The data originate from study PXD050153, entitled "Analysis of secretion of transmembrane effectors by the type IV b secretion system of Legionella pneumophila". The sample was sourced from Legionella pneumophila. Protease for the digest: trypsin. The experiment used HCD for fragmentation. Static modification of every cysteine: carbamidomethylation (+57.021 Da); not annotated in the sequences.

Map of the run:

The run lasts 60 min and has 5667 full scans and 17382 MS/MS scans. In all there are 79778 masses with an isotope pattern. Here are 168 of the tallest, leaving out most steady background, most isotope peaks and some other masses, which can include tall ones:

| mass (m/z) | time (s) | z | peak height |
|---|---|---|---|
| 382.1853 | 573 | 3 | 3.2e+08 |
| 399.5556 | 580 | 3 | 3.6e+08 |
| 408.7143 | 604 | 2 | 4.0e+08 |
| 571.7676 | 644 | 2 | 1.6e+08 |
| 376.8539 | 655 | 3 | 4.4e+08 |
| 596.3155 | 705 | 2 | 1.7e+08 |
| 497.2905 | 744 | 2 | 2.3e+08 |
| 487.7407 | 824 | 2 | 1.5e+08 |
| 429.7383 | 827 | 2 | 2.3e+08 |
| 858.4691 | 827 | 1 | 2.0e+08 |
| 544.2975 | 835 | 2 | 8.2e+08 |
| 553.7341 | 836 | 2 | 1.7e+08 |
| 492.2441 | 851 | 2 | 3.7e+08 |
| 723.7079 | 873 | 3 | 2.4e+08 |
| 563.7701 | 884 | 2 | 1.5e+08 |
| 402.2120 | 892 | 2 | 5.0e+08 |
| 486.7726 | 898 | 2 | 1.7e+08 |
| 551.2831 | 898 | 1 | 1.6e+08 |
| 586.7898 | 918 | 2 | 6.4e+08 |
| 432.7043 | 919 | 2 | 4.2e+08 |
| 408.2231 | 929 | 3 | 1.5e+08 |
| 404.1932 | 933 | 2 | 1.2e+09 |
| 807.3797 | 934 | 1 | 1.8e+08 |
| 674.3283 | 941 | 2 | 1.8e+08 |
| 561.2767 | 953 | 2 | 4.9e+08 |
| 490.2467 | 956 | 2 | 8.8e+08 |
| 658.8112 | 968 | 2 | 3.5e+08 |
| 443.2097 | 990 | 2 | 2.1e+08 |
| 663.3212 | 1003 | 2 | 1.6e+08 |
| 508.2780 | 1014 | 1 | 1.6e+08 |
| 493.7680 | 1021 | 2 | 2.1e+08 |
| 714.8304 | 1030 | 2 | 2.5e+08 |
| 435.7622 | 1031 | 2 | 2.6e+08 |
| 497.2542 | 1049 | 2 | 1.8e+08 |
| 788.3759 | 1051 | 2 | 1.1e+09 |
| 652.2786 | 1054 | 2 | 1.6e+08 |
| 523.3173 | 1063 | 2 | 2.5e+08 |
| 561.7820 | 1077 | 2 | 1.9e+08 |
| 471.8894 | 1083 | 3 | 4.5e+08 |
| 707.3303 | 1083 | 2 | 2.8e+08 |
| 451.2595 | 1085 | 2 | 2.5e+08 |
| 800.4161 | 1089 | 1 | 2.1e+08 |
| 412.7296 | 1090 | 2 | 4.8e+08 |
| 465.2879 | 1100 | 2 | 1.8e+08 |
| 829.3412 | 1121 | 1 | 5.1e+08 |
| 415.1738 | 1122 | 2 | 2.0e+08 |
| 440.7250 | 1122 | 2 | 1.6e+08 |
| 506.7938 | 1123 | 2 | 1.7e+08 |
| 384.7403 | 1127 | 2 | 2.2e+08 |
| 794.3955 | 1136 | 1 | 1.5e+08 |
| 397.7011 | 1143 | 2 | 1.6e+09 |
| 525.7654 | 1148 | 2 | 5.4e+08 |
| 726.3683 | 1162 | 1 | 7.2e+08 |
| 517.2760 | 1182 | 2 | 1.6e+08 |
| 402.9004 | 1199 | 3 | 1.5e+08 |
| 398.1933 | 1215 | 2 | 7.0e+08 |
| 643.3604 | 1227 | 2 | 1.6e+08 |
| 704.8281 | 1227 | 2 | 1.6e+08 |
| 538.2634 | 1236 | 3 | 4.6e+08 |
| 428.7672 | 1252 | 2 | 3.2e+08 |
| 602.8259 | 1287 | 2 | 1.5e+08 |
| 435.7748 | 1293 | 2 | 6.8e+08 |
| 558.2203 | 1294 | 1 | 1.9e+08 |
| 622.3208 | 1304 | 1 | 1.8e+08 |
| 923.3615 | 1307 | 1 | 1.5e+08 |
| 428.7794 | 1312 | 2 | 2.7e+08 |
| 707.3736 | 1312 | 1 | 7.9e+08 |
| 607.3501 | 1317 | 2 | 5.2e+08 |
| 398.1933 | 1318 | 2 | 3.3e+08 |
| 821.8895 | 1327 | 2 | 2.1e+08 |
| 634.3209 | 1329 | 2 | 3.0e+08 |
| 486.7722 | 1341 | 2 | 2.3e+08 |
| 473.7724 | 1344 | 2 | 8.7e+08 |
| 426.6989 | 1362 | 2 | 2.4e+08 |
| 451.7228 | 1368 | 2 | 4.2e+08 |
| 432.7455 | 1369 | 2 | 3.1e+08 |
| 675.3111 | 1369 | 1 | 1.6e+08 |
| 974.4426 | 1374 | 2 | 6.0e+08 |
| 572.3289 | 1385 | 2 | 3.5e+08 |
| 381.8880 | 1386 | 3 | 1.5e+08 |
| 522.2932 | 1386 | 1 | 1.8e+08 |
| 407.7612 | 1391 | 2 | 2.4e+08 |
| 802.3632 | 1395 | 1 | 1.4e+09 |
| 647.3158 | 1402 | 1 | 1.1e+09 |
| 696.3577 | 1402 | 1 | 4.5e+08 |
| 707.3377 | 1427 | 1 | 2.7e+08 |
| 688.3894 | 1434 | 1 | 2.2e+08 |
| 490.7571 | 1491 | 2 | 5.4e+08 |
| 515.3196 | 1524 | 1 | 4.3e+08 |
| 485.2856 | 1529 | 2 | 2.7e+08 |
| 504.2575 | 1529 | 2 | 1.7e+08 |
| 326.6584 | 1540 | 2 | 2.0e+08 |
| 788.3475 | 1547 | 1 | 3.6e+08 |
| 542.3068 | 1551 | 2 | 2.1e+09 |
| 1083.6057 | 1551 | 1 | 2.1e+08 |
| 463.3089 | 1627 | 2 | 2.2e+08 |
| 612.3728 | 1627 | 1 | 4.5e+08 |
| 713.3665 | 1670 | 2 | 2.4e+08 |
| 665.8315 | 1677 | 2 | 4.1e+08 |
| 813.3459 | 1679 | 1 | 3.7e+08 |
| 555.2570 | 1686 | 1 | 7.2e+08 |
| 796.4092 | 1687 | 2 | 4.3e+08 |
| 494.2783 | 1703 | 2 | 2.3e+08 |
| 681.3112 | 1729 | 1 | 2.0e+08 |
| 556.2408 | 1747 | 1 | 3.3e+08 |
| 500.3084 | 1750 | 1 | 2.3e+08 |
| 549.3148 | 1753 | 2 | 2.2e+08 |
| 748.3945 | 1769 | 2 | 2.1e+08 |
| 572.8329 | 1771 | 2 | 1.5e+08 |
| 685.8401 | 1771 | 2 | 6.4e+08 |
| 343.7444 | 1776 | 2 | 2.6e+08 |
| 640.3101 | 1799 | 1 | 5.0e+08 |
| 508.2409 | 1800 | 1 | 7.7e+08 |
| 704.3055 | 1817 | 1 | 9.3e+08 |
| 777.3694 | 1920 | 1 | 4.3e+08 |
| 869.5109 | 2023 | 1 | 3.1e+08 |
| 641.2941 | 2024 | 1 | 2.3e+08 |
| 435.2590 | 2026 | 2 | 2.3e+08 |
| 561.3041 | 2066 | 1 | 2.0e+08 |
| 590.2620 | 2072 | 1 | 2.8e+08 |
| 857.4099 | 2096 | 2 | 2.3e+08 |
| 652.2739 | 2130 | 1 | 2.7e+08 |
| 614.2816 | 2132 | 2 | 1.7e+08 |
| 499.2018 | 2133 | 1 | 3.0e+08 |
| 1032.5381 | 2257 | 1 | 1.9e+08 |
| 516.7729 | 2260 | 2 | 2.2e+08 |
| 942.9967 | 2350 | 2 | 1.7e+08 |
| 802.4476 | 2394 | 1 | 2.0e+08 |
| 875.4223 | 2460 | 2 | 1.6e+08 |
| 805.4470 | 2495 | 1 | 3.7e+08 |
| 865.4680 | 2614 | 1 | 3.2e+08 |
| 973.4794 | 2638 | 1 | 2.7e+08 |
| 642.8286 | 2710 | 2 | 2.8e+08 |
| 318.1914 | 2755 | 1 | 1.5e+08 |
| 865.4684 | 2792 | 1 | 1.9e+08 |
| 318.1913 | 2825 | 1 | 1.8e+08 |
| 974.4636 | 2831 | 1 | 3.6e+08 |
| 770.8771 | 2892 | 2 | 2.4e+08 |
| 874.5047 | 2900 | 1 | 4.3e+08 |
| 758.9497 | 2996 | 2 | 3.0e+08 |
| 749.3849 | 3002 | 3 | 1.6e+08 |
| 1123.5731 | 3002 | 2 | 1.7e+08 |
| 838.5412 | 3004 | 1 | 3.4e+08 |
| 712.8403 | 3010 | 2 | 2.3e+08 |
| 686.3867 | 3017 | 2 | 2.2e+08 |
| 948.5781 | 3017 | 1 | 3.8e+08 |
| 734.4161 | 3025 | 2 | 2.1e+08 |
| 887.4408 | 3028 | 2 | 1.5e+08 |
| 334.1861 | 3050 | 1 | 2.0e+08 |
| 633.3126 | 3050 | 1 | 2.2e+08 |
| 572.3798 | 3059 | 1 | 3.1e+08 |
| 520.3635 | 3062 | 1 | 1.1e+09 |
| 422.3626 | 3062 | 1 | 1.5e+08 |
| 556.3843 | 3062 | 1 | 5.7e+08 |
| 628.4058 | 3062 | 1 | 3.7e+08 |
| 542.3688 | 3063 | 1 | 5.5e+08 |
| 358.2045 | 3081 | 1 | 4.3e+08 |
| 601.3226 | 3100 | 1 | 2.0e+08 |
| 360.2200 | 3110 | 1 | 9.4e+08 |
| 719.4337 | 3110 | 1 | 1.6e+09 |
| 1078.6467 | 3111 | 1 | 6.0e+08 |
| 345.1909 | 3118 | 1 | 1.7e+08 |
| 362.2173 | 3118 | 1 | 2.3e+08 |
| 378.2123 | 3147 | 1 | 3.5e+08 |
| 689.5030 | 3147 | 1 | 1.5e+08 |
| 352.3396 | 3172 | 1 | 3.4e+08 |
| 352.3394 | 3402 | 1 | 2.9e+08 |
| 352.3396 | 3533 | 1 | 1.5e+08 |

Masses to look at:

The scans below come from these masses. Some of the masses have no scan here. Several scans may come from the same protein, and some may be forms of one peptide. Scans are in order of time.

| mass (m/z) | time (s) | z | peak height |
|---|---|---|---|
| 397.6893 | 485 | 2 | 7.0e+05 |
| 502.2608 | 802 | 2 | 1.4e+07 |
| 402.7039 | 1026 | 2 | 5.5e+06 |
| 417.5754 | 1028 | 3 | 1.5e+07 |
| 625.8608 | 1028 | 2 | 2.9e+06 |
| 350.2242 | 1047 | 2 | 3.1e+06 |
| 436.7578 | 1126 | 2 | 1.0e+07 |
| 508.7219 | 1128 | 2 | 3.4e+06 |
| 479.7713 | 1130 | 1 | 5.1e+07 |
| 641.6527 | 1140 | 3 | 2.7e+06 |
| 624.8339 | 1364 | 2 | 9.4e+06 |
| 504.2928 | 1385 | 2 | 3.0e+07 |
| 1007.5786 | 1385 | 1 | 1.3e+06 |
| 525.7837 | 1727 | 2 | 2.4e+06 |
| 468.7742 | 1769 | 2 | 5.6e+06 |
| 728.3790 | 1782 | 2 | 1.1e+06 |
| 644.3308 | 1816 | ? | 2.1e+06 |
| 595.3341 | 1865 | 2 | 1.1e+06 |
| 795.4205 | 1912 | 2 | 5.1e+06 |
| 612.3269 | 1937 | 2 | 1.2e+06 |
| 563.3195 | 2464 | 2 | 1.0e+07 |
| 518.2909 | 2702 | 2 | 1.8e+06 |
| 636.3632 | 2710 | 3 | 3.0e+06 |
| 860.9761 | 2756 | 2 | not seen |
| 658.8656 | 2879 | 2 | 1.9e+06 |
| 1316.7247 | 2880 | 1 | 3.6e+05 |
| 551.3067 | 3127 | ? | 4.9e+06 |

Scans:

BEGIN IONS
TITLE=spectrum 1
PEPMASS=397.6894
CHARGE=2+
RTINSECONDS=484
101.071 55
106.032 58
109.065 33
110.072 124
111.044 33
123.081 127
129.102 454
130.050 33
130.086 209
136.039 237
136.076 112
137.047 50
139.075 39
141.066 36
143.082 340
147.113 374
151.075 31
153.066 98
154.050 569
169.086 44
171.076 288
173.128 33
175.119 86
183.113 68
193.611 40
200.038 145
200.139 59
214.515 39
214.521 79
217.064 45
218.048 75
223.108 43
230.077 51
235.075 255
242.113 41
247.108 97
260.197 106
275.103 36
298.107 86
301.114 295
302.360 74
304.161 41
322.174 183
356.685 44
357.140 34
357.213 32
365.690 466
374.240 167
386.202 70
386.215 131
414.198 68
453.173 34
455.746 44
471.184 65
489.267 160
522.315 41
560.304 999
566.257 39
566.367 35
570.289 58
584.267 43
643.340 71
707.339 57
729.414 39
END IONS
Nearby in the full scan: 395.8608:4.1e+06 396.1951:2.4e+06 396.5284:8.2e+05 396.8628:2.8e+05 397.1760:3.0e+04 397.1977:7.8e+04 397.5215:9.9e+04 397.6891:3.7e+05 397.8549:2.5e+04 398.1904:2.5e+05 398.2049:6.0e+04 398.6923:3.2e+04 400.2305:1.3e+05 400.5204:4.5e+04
Putative peptide: SM[Oxidation]ADNLK (confident)
Identified fragments:
129.102	y1-H2O
130.086	y1-NH3
147.113	y1
171.076	b2-CH4SO
217.064	b2-H2O
235.075	b2
242.113	b3-CH4SO
260.197	y2
301.114	internal-ADN
357.140	b4-CH4SO
357.213	y3-NH3
365.690	precursor-CH4SO++
374.240	y3
414.198	internal-ADNL
471.184	b5-CH4SO
489.267	y4
560.304	y5
584.267	b6-CH4SO
643.340	y6-CH4SO
707.339	y6

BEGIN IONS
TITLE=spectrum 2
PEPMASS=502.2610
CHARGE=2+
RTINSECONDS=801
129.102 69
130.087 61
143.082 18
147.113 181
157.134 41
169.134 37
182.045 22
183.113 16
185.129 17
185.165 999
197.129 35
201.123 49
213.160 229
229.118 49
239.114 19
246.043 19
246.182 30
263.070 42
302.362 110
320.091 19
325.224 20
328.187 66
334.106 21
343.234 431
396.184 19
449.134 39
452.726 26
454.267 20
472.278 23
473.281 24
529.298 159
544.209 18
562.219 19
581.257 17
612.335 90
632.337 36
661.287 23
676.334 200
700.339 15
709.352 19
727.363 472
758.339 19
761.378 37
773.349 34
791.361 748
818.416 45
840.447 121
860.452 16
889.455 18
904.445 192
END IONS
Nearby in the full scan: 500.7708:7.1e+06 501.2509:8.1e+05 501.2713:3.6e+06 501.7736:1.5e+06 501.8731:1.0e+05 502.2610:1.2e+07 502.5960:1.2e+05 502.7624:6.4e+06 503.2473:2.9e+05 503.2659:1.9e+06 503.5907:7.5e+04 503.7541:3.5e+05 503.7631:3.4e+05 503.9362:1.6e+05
Putative peptide: VLDM[Oxidation]GEPVK (confident)
Identified fragments:
129.102	y1-H2O
130.087	y1-NH3
147.113	y1
169.134	internal-PV-CO
185.165	a2
197.129	internal-PV
201.123	internal-LD-CO
213.160	b2
229.118	internal-LD
246.182	y2
263.070	internal-DM[Oxidation]
320.091	internal-DM[Oxidation]G
325.224	y3-H2O
328.187	b3
334.106	internal-M[Oxidation]GE
343.234	y3
396.184	y7++
449.134	internal-DM[Oxidation]GE
452.726	y8++
454.267	y4-H2O
472.278	y4
529.298	y5
612.335	y6-CH4SO
661.287	b6
676.334	y6
727.363	y7-CH4SO
758.339	b7
773.349	y7-H2O
791.361	y7
840.447	y8-CH4SO
904.445	y8

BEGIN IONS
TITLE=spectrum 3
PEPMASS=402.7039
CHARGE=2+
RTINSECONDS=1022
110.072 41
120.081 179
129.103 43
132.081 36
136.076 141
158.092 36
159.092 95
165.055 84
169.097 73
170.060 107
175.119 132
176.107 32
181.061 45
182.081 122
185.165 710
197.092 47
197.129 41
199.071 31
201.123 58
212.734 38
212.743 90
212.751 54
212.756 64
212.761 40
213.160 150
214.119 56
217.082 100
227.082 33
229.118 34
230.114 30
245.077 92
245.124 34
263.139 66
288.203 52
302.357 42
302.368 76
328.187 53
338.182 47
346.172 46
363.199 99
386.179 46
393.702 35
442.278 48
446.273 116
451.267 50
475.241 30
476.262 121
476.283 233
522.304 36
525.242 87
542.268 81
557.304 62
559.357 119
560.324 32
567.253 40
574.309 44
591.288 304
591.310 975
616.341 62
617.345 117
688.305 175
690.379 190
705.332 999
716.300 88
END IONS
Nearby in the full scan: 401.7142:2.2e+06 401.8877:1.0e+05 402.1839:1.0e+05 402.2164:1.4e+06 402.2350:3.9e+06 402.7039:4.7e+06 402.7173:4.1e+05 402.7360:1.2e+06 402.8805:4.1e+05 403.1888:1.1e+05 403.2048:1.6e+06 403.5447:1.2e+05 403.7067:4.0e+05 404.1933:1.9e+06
Putative peptide: VNDRGPF (probable)
Identified fragments:
120.081	Imm-F
197.092	b2-NH3
214.119	b2
263.139	y2
386.179	internal-NDR
393.702	precursor-H2O++
476.262	y4
525.242	b5-NH3
542.268	b5
591.288	y5
688.305	y6-NH3
705.332	y6

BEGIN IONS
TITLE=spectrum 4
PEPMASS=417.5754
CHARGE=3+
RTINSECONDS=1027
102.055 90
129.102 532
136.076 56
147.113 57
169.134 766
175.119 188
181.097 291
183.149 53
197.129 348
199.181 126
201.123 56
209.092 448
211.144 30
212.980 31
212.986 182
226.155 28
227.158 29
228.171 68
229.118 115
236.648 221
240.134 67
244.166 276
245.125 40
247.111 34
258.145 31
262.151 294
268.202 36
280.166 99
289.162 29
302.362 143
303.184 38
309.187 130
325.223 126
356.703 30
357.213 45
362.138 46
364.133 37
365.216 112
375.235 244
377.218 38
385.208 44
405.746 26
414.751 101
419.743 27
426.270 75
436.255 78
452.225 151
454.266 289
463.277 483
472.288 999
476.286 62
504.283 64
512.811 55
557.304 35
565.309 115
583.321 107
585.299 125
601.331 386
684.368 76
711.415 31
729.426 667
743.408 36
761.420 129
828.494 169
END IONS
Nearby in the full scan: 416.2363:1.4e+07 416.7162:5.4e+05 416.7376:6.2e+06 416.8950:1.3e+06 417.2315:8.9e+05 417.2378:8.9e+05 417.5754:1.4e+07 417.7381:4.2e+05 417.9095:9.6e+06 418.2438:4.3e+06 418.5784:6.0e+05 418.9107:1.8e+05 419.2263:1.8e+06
Putative peptide: EPVPVKEPLSR (confident)
Identified fragments:
102.055	a1
169.134	internal-PV-CO
175.119	y1
183.149	internal-PL-CO
197.129	internal-PV
201.123	internal-LS
209.092	b2-H2O
211.144	internal-PL
228.171	internal-VK
236.648	y4++
240.134	internal-KE-H2O
245.125	y2-NH3
258.145	internal-KE
262.151	y2
309.187	y8+++
325.223	internal-PVK
356.703	y6-NH3++
357.213	internal-VKE
365.216	y6++
375.235	y3
405.746	y7-H2O++
414.751	y7++
454.266	internal-PVKE
463.277	y8++
472.288	y4
504.283	b5-H2O
512.811	y9++
583.321	y5-H2O
601.331	y5
711.415	y6-H2O
729.426	y6
761.420	b7-H2O
828.494	y7

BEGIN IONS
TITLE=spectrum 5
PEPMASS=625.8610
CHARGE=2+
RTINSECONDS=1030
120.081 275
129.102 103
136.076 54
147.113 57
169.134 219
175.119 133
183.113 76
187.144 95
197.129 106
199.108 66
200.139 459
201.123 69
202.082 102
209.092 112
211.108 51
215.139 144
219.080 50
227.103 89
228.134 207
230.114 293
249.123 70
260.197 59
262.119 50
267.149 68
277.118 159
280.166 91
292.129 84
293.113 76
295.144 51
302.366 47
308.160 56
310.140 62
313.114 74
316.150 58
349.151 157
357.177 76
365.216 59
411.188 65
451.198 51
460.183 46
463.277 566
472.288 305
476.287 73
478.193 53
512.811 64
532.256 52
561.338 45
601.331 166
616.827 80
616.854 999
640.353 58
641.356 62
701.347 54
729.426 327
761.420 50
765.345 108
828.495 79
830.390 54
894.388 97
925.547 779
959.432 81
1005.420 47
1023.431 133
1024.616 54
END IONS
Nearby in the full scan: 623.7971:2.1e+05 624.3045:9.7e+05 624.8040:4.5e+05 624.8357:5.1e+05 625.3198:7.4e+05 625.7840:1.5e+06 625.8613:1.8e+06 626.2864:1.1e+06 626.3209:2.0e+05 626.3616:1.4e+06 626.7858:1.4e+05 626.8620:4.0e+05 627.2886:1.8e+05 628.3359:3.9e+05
Same neutral mass as scan 4, in a different charge state and at about the same time. Shared peaks include scan 4's y1, y4, y5, y6, y6++, y7, y8++ and y9++.
Putative peptide: EPVPVKEPLSR (confident)
Identified fragments:
169.134	internal-PV-CO
175.119	y1
183.113	internal-LS-H2O
197.129	internal-PV
199.108	a2
201.123	internal-LS
209.092	b2-H2O
227.103	b2
308.160	b3-H2O
365.216	y6++
463.277	y8++
472.288	y4
512.811	y9++
561.338	y10++
601.331	y5
616.854	precursor-H2O++
729.426	y6
761.420	b7-H2O
828.495	y7
925.547	y8
1024.616	y9

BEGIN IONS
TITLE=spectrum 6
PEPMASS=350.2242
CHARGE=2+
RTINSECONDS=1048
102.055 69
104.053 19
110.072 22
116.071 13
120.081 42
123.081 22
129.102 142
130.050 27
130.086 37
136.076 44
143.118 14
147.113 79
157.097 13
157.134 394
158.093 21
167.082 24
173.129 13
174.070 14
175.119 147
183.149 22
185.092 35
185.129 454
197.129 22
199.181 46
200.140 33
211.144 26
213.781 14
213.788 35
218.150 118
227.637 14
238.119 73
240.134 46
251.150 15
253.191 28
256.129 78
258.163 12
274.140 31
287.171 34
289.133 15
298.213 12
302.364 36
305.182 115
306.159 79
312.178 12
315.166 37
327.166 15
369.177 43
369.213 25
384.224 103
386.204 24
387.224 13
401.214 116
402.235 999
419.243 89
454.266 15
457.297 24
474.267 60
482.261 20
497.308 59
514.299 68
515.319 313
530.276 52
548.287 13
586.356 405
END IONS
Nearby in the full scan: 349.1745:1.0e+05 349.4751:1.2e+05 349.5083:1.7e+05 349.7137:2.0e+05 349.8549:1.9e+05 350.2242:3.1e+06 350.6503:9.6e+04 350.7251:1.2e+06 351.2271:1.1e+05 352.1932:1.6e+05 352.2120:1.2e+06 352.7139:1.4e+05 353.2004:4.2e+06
Putative peptide: IAIPSAK (confident)
Identified fragments:
129.102	y1-H2O
130.086	y1-NH3
147.113	y1
157.097	internal-PS-CO
157.134	a2
167.082	internal-PS-H2O
183.149	internal-IP-CO
185.092	internal-PS
185.129	b2
200.140	y2-H2O
211.144	internal-IP
218.150	y2
238.119	internal-PSA-H2O
256.129	internal-PSA
258.163	y5++
287.171	y3-H2O
298.213	b3
305.182	y3
369.213	internal-AIPS
384.224	y4-H2O
402.235	y4
497.308	y5-H2O
515.319	y5
586.356	y6

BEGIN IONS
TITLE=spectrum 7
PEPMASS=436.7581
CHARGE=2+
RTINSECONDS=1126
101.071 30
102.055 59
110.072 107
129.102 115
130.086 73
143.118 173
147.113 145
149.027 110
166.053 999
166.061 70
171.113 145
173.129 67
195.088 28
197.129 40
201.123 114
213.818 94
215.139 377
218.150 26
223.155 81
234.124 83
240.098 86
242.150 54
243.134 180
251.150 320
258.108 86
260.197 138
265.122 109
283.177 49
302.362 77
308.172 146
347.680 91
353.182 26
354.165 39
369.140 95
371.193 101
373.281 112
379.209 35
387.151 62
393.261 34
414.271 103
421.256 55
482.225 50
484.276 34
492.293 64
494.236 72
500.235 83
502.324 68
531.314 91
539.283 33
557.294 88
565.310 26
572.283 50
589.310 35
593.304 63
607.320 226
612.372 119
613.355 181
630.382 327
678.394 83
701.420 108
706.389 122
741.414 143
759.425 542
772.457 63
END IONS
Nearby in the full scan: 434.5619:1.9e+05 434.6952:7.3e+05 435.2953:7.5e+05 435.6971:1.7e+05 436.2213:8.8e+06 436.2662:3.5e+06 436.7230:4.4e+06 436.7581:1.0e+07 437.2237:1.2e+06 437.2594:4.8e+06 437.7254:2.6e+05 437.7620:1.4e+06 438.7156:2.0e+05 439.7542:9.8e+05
Putative peptide: IEQELLK (confident)
Identified fragments:
101.071	Imm-Q
102.055	Imm-E
129.102	y1-H2O
130.086	y1-NH3
147.113	y1
215.139	a2
243.134	b2
260.197	y2
353.182	b3-H2O
354.165	b3-NH3
369.140	internal-EQE-H2O
371.193	b3
373.281	y3
387.151	internal-EQE
482.225	b4-H2O
484.276	internal-QELL
500.235	b4
502.324	y4
612.372	y5-H2O
613.355	y5-NH3
630.382	y5
741.414	y6-H2O
759.425	y6

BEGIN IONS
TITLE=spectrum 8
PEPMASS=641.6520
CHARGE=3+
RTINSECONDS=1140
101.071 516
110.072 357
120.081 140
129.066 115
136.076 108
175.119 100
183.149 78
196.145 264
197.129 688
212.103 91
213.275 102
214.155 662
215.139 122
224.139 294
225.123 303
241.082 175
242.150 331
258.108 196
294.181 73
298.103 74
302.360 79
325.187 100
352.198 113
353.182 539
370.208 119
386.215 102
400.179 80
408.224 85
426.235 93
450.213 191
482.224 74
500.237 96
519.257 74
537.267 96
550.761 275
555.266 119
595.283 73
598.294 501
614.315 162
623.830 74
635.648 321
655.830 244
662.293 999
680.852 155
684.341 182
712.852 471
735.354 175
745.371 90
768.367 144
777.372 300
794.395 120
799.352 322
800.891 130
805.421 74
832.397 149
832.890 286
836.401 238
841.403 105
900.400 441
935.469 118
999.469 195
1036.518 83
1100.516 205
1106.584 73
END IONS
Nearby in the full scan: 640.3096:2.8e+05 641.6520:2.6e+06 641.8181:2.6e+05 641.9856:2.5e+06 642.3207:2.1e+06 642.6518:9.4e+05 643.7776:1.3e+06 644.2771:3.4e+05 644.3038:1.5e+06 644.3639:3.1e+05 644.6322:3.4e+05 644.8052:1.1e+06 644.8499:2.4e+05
Putative peptide: QLQEGGPLTVTHPDM[Oxidation]QR (confident)
Identified fragments:
101.071	a1
110.072	Imm-H
175.119	y1
197.129	internal-LT-H2O
212.103	internal-GGP
214.155	a2
215.139	internal-LT
224.139	b2-H2O
225.123	b2-NH3
242.150	b2
258.108	internal-QE
325.187	internal-GGPL
352.198	b3-H2O
353.182	b3-NH3
370.208	b3
386.215	y3-CH4SO
400.179	y6++
450.213	y3
482.224	b4-NH3
500.237	y8++
550.761	y9++
595.283	b6-H2O
598.294	y10-H2O++
623.830	y11-CH4SO++
635.648	precursor-H2O+++
655.830	y11++
662.293	y5
680.852	y13-CH4SO++
684.341	y12++
712.852	y13++
735.354	y6-CH4SO
745.371	y14-CH4SO++
768.367	y14-H2O++
777.372	y14++
799.352	y6
805.421	b8-H2O
832.397	y15-H2O++
832.890	y15-NH3++
836.401	y7-CH4SO
841.403	y15++
900.400	y7
935.469	y8-CH4SO
999.469	y8
1036.518	y9-CH4SO
1100.516	y9
1106.584	b11-H2O

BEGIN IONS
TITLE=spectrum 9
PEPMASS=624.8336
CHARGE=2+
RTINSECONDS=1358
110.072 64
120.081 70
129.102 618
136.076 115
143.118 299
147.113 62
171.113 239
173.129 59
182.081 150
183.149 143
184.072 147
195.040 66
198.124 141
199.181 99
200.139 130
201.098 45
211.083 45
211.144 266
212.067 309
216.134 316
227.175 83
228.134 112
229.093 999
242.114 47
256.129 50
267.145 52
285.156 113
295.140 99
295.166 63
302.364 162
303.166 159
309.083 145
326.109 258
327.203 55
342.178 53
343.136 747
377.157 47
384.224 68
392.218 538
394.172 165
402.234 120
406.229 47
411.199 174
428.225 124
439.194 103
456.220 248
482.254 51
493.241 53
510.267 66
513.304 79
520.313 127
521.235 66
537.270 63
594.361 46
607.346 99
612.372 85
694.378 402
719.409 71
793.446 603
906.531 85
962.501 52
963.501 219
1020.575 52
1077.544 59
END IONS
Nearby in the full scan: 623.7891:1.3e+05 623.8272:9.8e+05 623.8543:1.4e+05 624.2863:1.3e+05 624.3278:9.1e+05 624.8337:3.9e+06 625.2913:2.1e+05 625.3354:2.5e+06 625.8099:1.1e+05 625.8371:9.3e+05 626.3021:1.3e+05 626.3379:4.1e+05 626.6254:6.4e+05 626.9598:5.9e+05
Putative peptide: AVNPTNIMGTTK as its M+2 isotope (likely)
Identified fragments:
129.102	y1-H2O
143.118	a2
147.113	y1
171.113	b2
267.145	b3-H2O
285.156	b3
406.229	y4
537.270	y5
962.501	y9
963.501	y9 M+1

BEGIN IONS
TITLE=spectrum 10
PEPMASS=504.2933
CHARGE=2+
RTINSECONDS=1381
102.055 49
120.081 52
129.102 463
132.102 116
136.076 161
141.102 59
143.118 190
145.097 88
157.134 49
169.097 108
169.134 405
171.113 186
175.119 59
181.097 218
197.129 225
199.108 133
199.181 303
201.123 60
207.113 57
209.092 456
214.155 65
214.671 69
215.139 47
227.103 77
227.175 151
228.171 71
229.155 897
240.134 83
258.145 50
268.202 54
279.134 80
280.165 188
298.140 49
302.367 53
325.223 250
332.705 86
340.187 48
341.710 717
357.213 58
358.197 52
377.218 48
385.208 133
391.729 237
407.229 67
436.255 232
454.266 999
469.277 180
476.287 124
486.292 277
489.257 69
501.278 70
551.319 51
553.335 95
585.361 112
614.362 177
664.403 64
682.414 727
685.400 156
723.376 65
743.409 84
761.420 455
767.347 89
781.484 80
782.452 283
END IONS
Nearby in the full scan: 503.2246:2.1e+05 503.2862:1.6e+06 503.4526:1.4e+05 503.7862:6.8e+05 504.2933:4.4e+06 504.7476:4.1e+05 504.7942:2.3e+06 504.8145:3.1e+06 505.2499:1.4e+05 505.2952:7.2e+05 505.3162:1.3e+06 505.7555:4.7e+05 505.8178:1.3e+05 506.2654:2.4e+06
Against scan 4, the neutral mass is about 243.13 Da lighter. Moved by the same mass: that scan's y3 to 132.102 (y1 here), y4 to 229.155 (y2 here), y5 to 358.197 (y3 here), y6 to 486.292 (y4 here), y7 to 585.361 (y5 here).
Putative peptide: EPVPVKEPL (confident)
Identified fragments:
102.055	a1
132.102	y1
199.108	a2
209.092	b2-H2O
227.103	b2
229.155	y2
325.223	internal-PVK
332.705	y6-H2O++
340.187	y3-H2O
341.710	y6++
357.213	internal-VKE
358.197	y3
454.266	internal-PVKE
486.292	y4
551.319	internal-PVKEP
585.361	y5
664.403	y6-H2O
682.414	y6
761.420	b7-H2O
781.484	y7

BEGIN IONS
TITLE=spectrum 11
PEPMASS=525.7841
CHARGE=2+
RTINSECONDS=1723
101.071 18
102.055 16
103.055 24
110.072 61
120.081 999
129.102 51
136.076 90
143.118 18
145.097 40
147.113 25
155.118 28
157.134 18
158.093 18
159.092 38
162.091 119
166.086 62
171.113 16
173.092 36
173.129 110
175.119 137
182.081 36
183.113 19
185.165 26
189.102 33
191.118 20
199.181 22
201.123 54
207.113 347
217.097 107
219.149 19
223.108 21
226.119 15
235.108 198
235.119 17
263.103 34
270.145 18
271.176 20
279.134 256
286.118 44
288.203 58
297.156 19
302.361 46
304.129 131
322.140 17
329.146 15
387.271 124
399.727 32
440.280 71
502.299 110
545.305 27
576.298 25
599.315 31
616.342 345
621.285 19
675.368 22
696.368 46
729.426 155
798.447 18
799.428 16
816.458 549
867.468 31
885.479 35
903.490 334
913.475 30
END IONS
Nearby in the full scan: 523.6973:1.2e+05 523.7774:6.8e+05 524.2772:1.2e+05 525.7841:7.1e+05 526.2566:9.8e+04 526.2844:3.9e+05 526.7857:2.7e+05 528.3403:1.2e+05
Putative peptide: FSSLNDVIR (confident)
Identified fragments:
120.081	Imm-F
158.093	y1-NH3
173.129	internal-SL-CO
175.119	y1
183.113	internal-SL-H2O
201.123	internal-SL
207.113	a2
217.097	b2-H2O
235.108	b2
271.176	y2-NH3
288.203	y2
304.129	b3-H2O
322.140	b3
329.146	internal-NDV
387.271	y3
399.727	y7-H2O++
502.299	y4
599.315	y5-NH3
616.342	y5
729.426	y6
798.447	y7-H2O
799.428	y7-NH3
816.458	y7
885.479	y8-H2O
903.490	y8

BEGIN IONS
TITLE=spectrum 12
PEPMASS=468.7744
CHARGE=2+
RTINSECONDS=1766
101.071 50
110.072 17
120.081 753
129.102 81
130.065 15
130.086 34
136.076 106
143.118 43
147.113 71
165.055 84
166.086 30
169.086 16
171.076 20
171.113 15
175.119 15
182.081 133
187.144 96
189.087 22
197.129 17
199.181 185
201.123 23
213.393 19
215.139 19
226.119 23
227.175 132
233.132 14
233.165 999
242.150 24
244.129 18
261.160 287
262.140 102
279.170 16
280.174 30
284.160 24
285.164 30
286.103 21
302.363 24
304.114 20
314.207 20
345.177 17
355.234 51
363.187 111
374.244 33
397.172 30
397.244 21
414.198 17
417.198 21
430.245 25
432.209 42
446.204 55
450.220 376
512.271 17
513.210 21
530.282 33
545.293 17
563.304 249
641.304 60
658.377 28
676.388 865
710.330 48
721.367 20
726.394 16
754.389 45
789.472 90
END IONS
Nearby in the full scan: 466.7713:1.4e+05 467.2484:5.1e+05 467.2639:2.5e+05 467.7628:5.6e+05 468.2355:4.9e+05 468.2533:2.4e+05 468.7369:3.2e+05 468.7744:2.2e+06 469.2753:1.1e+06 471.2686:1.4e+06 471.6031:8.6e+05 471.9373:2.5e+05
Putative peptide: FILISTDK (confident)
Identified fragments:
120.081	Imm-F
129.102	y1-H2O
130.086	y1-NH3
147.113	y1
171.076	internal-ST-H2O
189.087	internal-ST
199.181	internal-IL-CO
201.123	internal-IS
227.175	internal-IL
233.165	a2
244.129	y2-H2O
261.160	b2
262.140	y2
286.103	internal-STD-H2O
304.114	internal-STD
314.207	internal-LIS
345.177	y3-H2O
363.187	y3
374.244	b3
417.198	internal-ISTD
432.209	y4-H2O
450.220	y4
545.293	y5-H2O
563.304	y5
658.377	y6-H2O
676.388	y6
789.472	y7

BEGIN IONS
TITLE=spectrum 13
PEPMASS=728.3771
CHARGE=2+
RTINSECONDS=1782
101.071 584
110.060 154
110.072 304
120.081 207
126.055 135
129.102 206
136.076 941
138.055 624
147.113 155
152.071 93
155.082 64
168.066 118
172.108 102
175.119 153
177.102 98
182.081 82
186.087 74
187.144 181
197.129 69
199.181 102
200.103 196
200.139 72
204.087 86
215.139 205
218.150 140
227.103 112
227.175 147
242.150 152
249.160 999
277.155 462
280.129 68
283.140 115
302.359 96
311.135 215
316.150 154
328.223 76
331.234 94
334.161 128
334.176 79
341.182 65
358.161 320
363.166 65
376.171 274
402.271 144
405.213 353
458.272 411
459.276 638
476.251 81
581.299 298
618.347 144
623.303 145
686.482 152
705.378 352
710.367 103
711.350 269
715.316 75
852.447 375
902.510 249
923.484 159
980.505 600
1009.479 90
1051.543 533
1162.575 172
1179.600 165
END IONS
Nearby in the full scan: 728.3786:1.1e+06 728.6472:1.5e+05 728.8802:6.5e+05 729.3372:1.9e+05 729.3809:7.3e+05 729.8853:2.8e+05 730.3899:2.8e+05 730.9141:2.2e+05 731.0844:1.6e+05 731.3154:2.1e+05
Putative peptide: YLQAGAFSSEALAK (confident)
Identified fragments:
101.071	Imm-Q
120.081	Imm-F
129.102	y1-H2O
136.076	Imm-Y
147.113	y1
172.108	internal-QA-CO
200.103	internal-QA
200.139	y2-H2O
218.150	y2
242.150	internal-LQ
249.160	a2
277.155	b2
331.234	y3
363.166	internal-GAFS
402.271	y4
405.213	b3
476.251	b4
581.299	y12-H2O++
618.347	y6
705.378	y7
852.447	y8
923.484	y9
980.505	y10
1051.543	y11
1162.575	y12-NH3
1179.600	y12

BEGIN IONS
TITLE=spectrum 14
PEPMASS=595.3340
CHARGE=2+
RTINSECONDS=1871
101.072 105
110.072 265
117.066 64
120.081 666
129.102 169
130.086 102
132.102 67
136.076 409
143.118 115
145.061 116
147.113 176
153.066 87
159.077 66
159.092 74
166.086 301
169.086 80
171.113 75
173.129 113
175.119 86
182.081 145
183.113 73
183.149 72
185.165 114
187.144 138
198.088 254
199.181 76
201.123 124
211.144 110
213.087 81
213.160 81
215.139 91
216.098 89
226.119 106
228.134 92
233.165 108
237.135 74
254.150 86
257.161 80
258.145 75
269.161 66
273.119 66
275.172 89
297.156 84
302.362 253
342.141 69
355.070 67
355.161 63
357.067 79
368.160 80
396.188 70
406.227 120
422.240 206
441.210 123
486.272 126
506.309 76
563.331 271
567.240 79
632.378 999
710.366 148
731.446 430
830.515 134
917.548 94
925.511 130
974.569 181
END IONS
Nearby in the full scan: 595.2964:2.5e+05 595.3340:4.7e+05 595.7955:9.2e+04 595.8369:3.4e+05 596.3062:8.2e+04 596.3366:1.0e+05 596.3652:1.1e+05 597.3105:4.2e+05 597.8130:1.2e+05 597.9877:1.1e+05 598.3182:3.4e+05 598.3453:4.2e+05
Putative peptide: GSAGSVVPLFQK (confident)
Identified fragments:
101.072	Imm-Q
117.066	a2
120.081	Imm-F
129.102	y1-H2O
130.086	y1-NH3
145.061	b2
147.113	y1
159.077	internal-SA
183.149	internal-PL-CO
198.088	b3-H2O
211.144	internal-PL
216.098	b3
257.161	y2-H2O
258.145	y2-NH3
273.119	b4
275.172	y2
342.141	b5-H2O
422.240	y3
441.210	b6-H2O
486.272	internal-PLFQ
632.378	y5
731.446	y6
830.515	y7
917.548	y8
974.569	y9

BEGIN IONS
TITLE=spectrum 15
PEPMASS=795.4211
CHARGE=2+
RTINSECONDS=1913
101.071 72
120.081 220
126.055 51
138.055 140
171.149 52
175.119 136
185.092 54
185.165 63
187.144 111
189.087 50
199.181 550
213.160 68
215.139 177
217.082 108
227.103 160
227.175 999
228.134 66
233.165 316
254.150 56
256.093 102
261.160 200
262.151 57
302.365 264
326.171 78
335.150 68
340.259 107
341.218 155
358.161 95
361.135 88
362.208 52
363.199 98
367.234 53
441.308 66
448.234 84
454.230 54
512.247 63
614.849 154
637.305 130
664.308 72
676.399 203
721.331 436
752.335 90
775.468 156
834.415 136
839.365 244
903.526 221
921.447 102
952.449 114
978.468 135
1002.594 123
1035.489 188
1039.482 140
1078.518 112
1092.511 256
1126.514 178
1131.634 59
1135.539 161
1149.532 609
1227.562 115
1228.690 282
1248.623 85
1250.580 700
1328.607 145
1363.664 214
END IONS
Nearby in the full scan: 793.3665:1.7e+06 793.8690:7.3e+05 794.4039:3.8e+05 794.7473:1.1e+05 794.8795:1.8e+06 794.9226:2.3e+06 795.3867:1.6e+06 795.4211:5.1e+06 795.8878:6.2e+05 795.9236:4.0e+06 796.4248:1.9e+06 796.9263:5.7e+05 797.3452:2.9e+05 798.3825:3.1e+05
Putative peptide: ILITGGGGSIGSELCR (confident)
Identified fragments:
175.119	y1
187.144	internal-IT-CO
189.087	internal-SE-CO
199.181	a2
215.139	internal-IT
217.082	internal-SE
227.175	b2
335.150	y2
340.259	b3
441.308	b4
448.234	y3
664.308	y5
721.331	y6
834.415	y7
921.447	y8
978.468	y9
1035.489	y10
1092.511	y11
1149.532	y12
1250.580	y13
1363.664	y14

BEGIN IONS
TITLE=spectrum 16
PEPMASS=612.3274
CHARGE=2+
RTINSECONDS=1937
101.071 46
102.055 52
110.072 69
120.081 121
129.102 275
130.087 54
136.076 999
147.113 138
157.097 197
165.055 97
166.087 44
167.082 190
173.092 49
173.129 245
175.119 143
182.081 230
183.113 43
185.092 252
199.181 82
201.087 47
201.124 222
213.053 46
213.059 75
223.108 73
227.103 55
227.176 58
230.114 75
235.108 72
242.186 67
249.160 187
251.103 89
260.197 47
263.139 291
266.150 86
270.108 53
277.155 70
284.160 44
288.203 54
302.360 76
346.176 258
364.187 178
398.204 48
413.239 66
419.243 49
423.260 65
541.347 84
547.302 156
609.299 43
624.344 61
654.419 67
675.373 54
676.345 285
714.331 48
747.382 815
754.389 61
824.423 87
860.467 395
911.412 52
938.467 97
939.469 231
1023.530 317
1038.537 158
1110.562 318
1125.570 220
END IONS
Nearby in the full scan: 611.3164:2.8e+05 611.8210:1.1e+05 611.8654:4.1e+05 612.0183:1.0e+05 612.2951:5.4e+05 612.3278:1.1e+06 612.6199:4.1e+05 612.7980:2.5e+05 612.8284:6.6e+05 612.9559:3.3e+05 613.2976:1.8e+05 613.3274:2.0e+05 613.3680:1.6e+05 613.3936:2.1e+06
Putative peptide: ISYLAEQMIR (confident)
Identified fragments:
101.071	Imm-Q
102.055	Imm-E
136.076	Imm-Y
173.092	internal-AE-CO
173.129	a2
175.119	y1
183.113	b2-H2O
201.087	internal-AE
201.124	b2
223.108	internal-SY-CO
249.160	internal-YL-CO
251.103	internal-SY
277.155	internal-YL
288.203	y2
346.176	b3-H2O
364.187	b3
419.243	y3
547.302	y4
676.345	y5
747.382	y6
860.467	y7
1023.530	y8
1110.562	y9

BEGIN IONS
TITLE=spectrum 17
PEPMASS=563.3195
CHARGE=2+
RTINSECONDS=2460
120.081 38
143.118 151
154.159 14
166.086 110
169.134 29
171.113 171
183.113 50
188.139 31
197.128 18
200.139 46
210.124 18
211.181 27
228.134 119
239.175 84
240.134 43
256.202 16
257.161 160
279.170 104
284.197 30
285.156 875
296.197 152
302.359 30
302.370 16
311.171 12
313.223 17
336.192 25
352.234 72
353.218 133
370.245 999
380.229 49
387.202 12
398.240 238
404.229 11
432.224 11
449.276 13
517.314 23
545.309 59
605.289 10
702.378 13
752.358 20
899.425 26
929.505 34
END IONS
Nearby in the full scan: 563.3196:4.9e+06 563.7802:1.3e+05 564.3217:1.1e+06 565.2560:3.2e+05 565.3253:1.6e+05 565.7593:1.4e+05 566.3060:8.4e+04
Putative peptide: no confident match

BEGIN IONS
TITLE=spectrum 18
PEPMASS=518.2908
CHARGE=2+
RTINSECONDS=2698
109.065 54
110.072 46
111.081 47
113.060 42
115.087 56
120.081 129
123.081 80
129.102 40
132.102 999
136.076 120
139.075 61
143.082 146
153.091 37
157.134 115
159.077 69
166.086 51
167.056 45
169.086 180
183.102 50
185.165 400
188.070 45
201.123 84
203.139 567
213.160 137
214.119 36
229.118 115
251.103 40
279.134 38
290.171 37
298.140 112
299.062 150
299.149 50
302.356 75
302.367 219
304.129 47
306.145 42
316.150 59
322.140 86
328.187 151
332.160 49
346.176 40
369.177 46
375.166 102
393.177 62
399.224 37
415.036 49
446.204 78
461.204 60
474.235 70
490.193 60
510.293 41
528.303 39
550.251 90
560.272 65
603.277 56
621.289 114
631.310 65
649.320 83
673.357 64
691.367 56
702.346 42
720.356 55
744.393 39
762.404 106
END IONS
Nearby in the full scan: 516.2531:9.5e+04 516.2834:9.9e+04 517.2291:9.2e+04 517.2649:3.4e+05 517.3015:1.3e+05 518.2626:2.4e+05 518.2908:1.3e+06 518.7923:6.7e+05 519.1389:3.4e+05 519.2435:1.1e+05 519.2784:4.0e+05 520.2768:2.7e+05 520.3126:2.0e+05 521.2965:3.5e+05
Putative peptide: VIDLSYAAAL (confident)
Identified fragments:
115.087	internal-AA-CO
132.102	y1
136.076	Imm-Y
143.082	internal-AA
185.165	a2
201.123	internal-LS
203.139	y2
213.160	b2
214.119	internal-AAA
229.118	internal-ID
251.103	internal-SY
298.140	internal-DLS-H2O
304.129	internal-SYA-H2O
306.145	internal-YAA
316.150	internal-DLS
322.140	internal-SYA
328.187	b3
393.177	internal-SYAA
510.293	b5-H2O
528.303	b5
673.357	b6-H2O
691.367	b6
744.393	b7-H2O
762.404	b7

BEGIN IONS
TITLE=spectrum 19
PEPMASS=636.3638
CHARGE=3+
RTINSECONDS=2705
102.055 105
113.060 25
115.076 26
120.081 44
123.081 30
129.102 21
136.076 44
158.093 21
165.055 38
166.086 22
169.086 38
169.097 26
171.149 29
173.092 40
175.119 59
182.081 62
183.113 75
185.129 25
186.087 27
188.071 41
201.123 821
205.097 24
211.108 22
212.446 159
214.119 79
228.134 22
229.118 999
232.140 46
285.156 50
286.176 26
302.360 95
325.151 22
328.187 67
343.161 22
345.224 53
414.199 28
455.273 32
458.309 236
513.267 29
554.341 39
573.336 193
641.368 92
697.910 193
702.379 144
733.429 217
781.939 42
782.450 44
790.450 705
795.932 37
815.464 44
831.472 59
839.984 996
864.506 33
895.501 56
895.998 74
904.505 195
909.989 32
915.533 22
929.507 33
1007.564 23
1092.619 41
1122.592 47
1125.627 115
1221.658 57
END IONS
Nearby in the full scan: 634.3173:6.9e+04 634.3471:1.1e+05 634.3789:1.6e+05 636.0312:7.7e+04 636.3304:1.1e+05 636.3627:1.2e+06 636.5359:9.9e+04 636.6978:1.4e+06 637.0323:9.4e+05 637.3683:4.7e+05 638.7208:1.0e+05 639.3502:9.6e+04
Putative peptide: VEVNALRPVNIEDLLGR (confident)
Identified fragments:
102.055	Imm-E
158.093	y1-NH3
175.119	y1
185.129	internal-AL
186.087	internal-NA
201.123	a2
211.108	b2-H2O
214.119	internal-VN
228.134	internal-NI
229.118	b2
232.140	y2
285.156	internal-VNA
325.151	internal-EVN-H2O
328.187	b3
343.161	internal-EVN
345.224	y3
414.199	internal-EVNA
455.273	internal-NALR
458.309	y4
513.267	b5
573.336	y5
641.368	y11++
697.910	y12++
702.379	y6
733.429	y13++
782.450	b7
790.450	y14++
815.464	y7
831.472	y15-NH3++
839.984	y15++
895.501	y16-H2O++
895.998	y16-NH3++
904.505	y16++
929.507	y8
1092.619	b10
1125.627	y10

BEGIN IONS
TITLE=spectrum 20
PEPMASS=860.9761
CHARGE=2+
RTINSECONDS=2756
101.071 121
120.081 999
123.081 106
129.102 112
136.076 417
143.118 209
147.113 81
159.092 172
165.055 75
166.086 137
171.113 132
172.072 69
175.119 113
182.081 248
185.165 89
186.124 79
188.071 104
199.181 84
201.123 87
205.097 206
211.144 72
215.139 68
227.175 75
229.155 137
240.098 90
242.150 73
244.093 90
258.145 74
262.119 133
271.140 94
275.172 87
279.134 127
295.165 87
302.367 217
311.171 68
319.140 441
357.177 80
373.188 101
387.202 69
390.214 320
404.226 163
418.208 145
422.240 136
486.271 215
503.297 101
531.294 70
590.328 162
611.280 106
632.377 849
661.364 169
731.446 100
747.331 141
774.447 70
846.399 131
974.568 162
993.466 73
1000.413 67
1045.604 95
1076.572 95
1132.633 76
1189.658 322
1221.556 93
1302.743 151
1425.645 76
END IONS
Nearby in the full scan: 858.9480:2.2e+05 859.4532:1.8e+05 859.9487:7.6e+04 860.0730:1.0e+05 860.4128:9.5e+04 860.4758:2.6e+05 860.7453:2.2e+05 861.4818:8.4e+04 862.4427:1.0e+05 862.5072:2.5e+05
Putative peptide: FGNVLGSAGSVVPLFQK as its M+1 isotope (confident)
Identified fragments:
101.071	Imm-Q
120.081	Imm-F
129.102	y1-H2O
143.118	internal-LG-CO
147.113	y1
171.113	internal-LG
172.072	internal-GN
205.097	b2
211.144	internal-PL
258.145	y2-NH3
271.140	internal-GNV
275.172	y2
319.140	b3
390.214	a4
418.208	b4
422.240	y3
486.271	internal-PLFQ
503.297	a5
531.294	b5
632.377	y5
731.446	y6
974.568	y9
1045.604	y10
1132.633	y11
1189.658	y12
1302.743	y13

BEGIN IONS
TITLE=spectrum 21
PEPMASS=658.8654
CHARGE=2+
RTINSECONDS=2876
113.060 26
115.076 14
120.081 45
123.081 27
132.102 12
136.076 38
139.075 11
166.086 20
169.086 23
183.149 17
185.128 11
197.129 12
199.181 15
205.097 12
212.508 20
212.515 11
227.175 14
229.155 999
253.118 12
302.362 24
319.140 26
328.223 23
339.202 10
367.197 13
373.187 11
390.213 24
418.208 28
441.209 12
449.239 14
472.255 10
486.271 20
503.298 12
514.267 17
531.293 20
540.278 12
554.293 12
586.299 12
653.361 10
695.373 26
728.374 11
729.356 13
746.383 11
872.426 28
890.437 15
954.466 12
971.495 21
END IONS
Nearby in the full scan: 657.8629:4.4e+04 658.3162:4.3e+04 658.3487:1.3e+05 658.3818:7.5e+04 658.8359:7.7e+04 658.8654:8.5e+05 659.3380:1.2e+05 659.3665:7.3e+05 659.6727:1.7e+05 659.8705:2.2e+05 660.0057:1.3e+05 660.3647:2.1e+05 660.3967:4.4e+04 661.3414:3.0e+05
Putative peptide: FGNVLGSAGSVVPL (confident)
Identified fragments:
120.081	Imm-F
132.102	y1
197.129	internal-VP
205.097	b2
229.155	y2
319.140	b3
328.223	y3
390.213	a4
418.208	b4
503.298	a5
514.267	b5-NH3
531.293	b5
728.374	b8-H2O
729.356	b8-NH3
746.383	b8
872.426	b10-H2O
890.437	b10
971.495	b11-H2O

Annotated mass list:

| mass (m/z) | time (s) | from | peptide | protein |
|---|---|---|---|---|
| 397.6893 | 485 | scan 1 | SM[Oxidation]ADNLK | rlpA |
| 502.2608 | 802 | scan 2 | VLDM[Oxidation]GEPVK | Nucleoside-diphosphate sugar epimerase/dehydratase (A0AAN5PG05) |
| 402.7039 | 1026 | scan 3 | VNDRGPF | rlpA |
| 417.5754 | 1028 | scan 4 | EPVPVKEPLSR | rlpA |
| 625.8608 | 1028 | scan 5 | EPVPVKEPLSR | rlpA |
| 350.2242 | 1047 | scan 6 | IAIPSAK | Nucleoside-diphosphate sugar epimerase/dehydratase (A0AAN5PG05) |
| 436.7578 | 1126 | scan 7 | IEQELLK | Nucleoside-diphosphate sugar epimerase/dehydratase (A0AAN5PG05) |
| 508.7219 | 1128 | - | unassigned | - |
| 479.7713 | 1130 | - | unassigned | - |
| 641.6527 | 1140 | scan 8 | QLQEGGPLTVTHPDM[Oxidation]QR | Nucleoside-diphosphate sugar epimerase/dehydratase (A0AAN5PG05) |
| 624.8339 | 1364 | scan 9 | AVNPTNIMGTTK as its M+2 isotope (uncertain) | Nucleoside-diphosphate sugar epimerase/dehydratase (A0AAN5PG05), if the peptide is right |
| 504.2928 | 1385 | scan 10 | EPVPVKEPL | rlpA |
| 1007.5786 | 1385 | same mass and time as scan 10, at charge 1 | EPVPVKEPL | rlpA |
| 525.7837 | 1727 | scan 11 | FSSLNDVIR | Nucleoside-diphosphate sugar epimerase/dehydratase (A0AAN5PG05) |
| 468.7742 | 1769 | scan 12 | FILISTDK | Nucleoside-diphosphate sugar epimerase/dehydratase (A0AAN5PG05) |
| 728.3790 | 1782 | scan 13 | YLQAGAFSSEALAK | rlpA |
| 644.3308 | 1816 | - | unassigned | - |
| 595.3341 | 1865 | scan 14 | GSAGSVVPLFQK | Nucleoside-diphosphate sugar epimerase/dehydratase (A0AAN5PG05) |
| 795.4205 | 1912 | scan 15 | ILITGGGGSIGSELCR | Nucleoside-diphosphate sugar epimerase/dehydratase (A0AAN5PG05) |
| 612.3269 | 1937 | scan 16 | ISYLAEQMIR | Nucleoside-diphosphate sugar epimerase/dehydratase (A0AAN5PG05) |
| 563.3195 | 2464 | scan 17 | unassigned | - |
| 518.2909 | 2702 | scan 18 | VIDLSYAAAL | rlpA |
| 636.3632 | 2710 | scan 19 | VEVNALRPVNIEDLLGR | Nucleoside-diphosphate sugar epimerase/dehydratase (A0AAN5PG05) |
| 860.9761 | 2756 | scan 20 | FGNVLGSAGSVVPLFQK as its M+1 isotope | Nucleoside-diphosphate sugar epimerase/dehydratase (A0AAN5PG05) |
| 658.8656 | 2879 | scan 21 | FGNVLGSAGSVVPL | Nucleoside-diphosphate sugar epimerase/dehydratase (A0AAN5PG05) |
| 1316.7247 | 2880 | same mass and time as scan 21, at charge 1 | FGNVLGSAGSVVPL | Nucleoside-diphosphate sugar epimerase/dehydratase (A0AAN5PG05) |
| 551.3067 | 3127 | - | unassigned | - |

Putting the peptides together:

- Scans 1, 3, 4, 5, 10, 13 and 18: 6 peptides of Endolytic peptidoglycan transglycosylase RlpA (rlpA, A0AAN5PZV4). These scans cover residues 67-77, 157-163, 168-177, 204-217 and 251-257 of its 273 residues.
- Scans 2, 6, 7, 8, 11, 12, 14, 15, 16, 19, 20 and 21: 12 peptides of Nucleoside-diphosphate sugar epimerase/dehydratase (JBJ86_05080, A0AAN5PG05). These scans cover residues 82-90, 222-228, 260-276, 295-310, 333-339, 413-420, 455-488 and 514-532 of its 625 residues. Scan 9 may belong here too.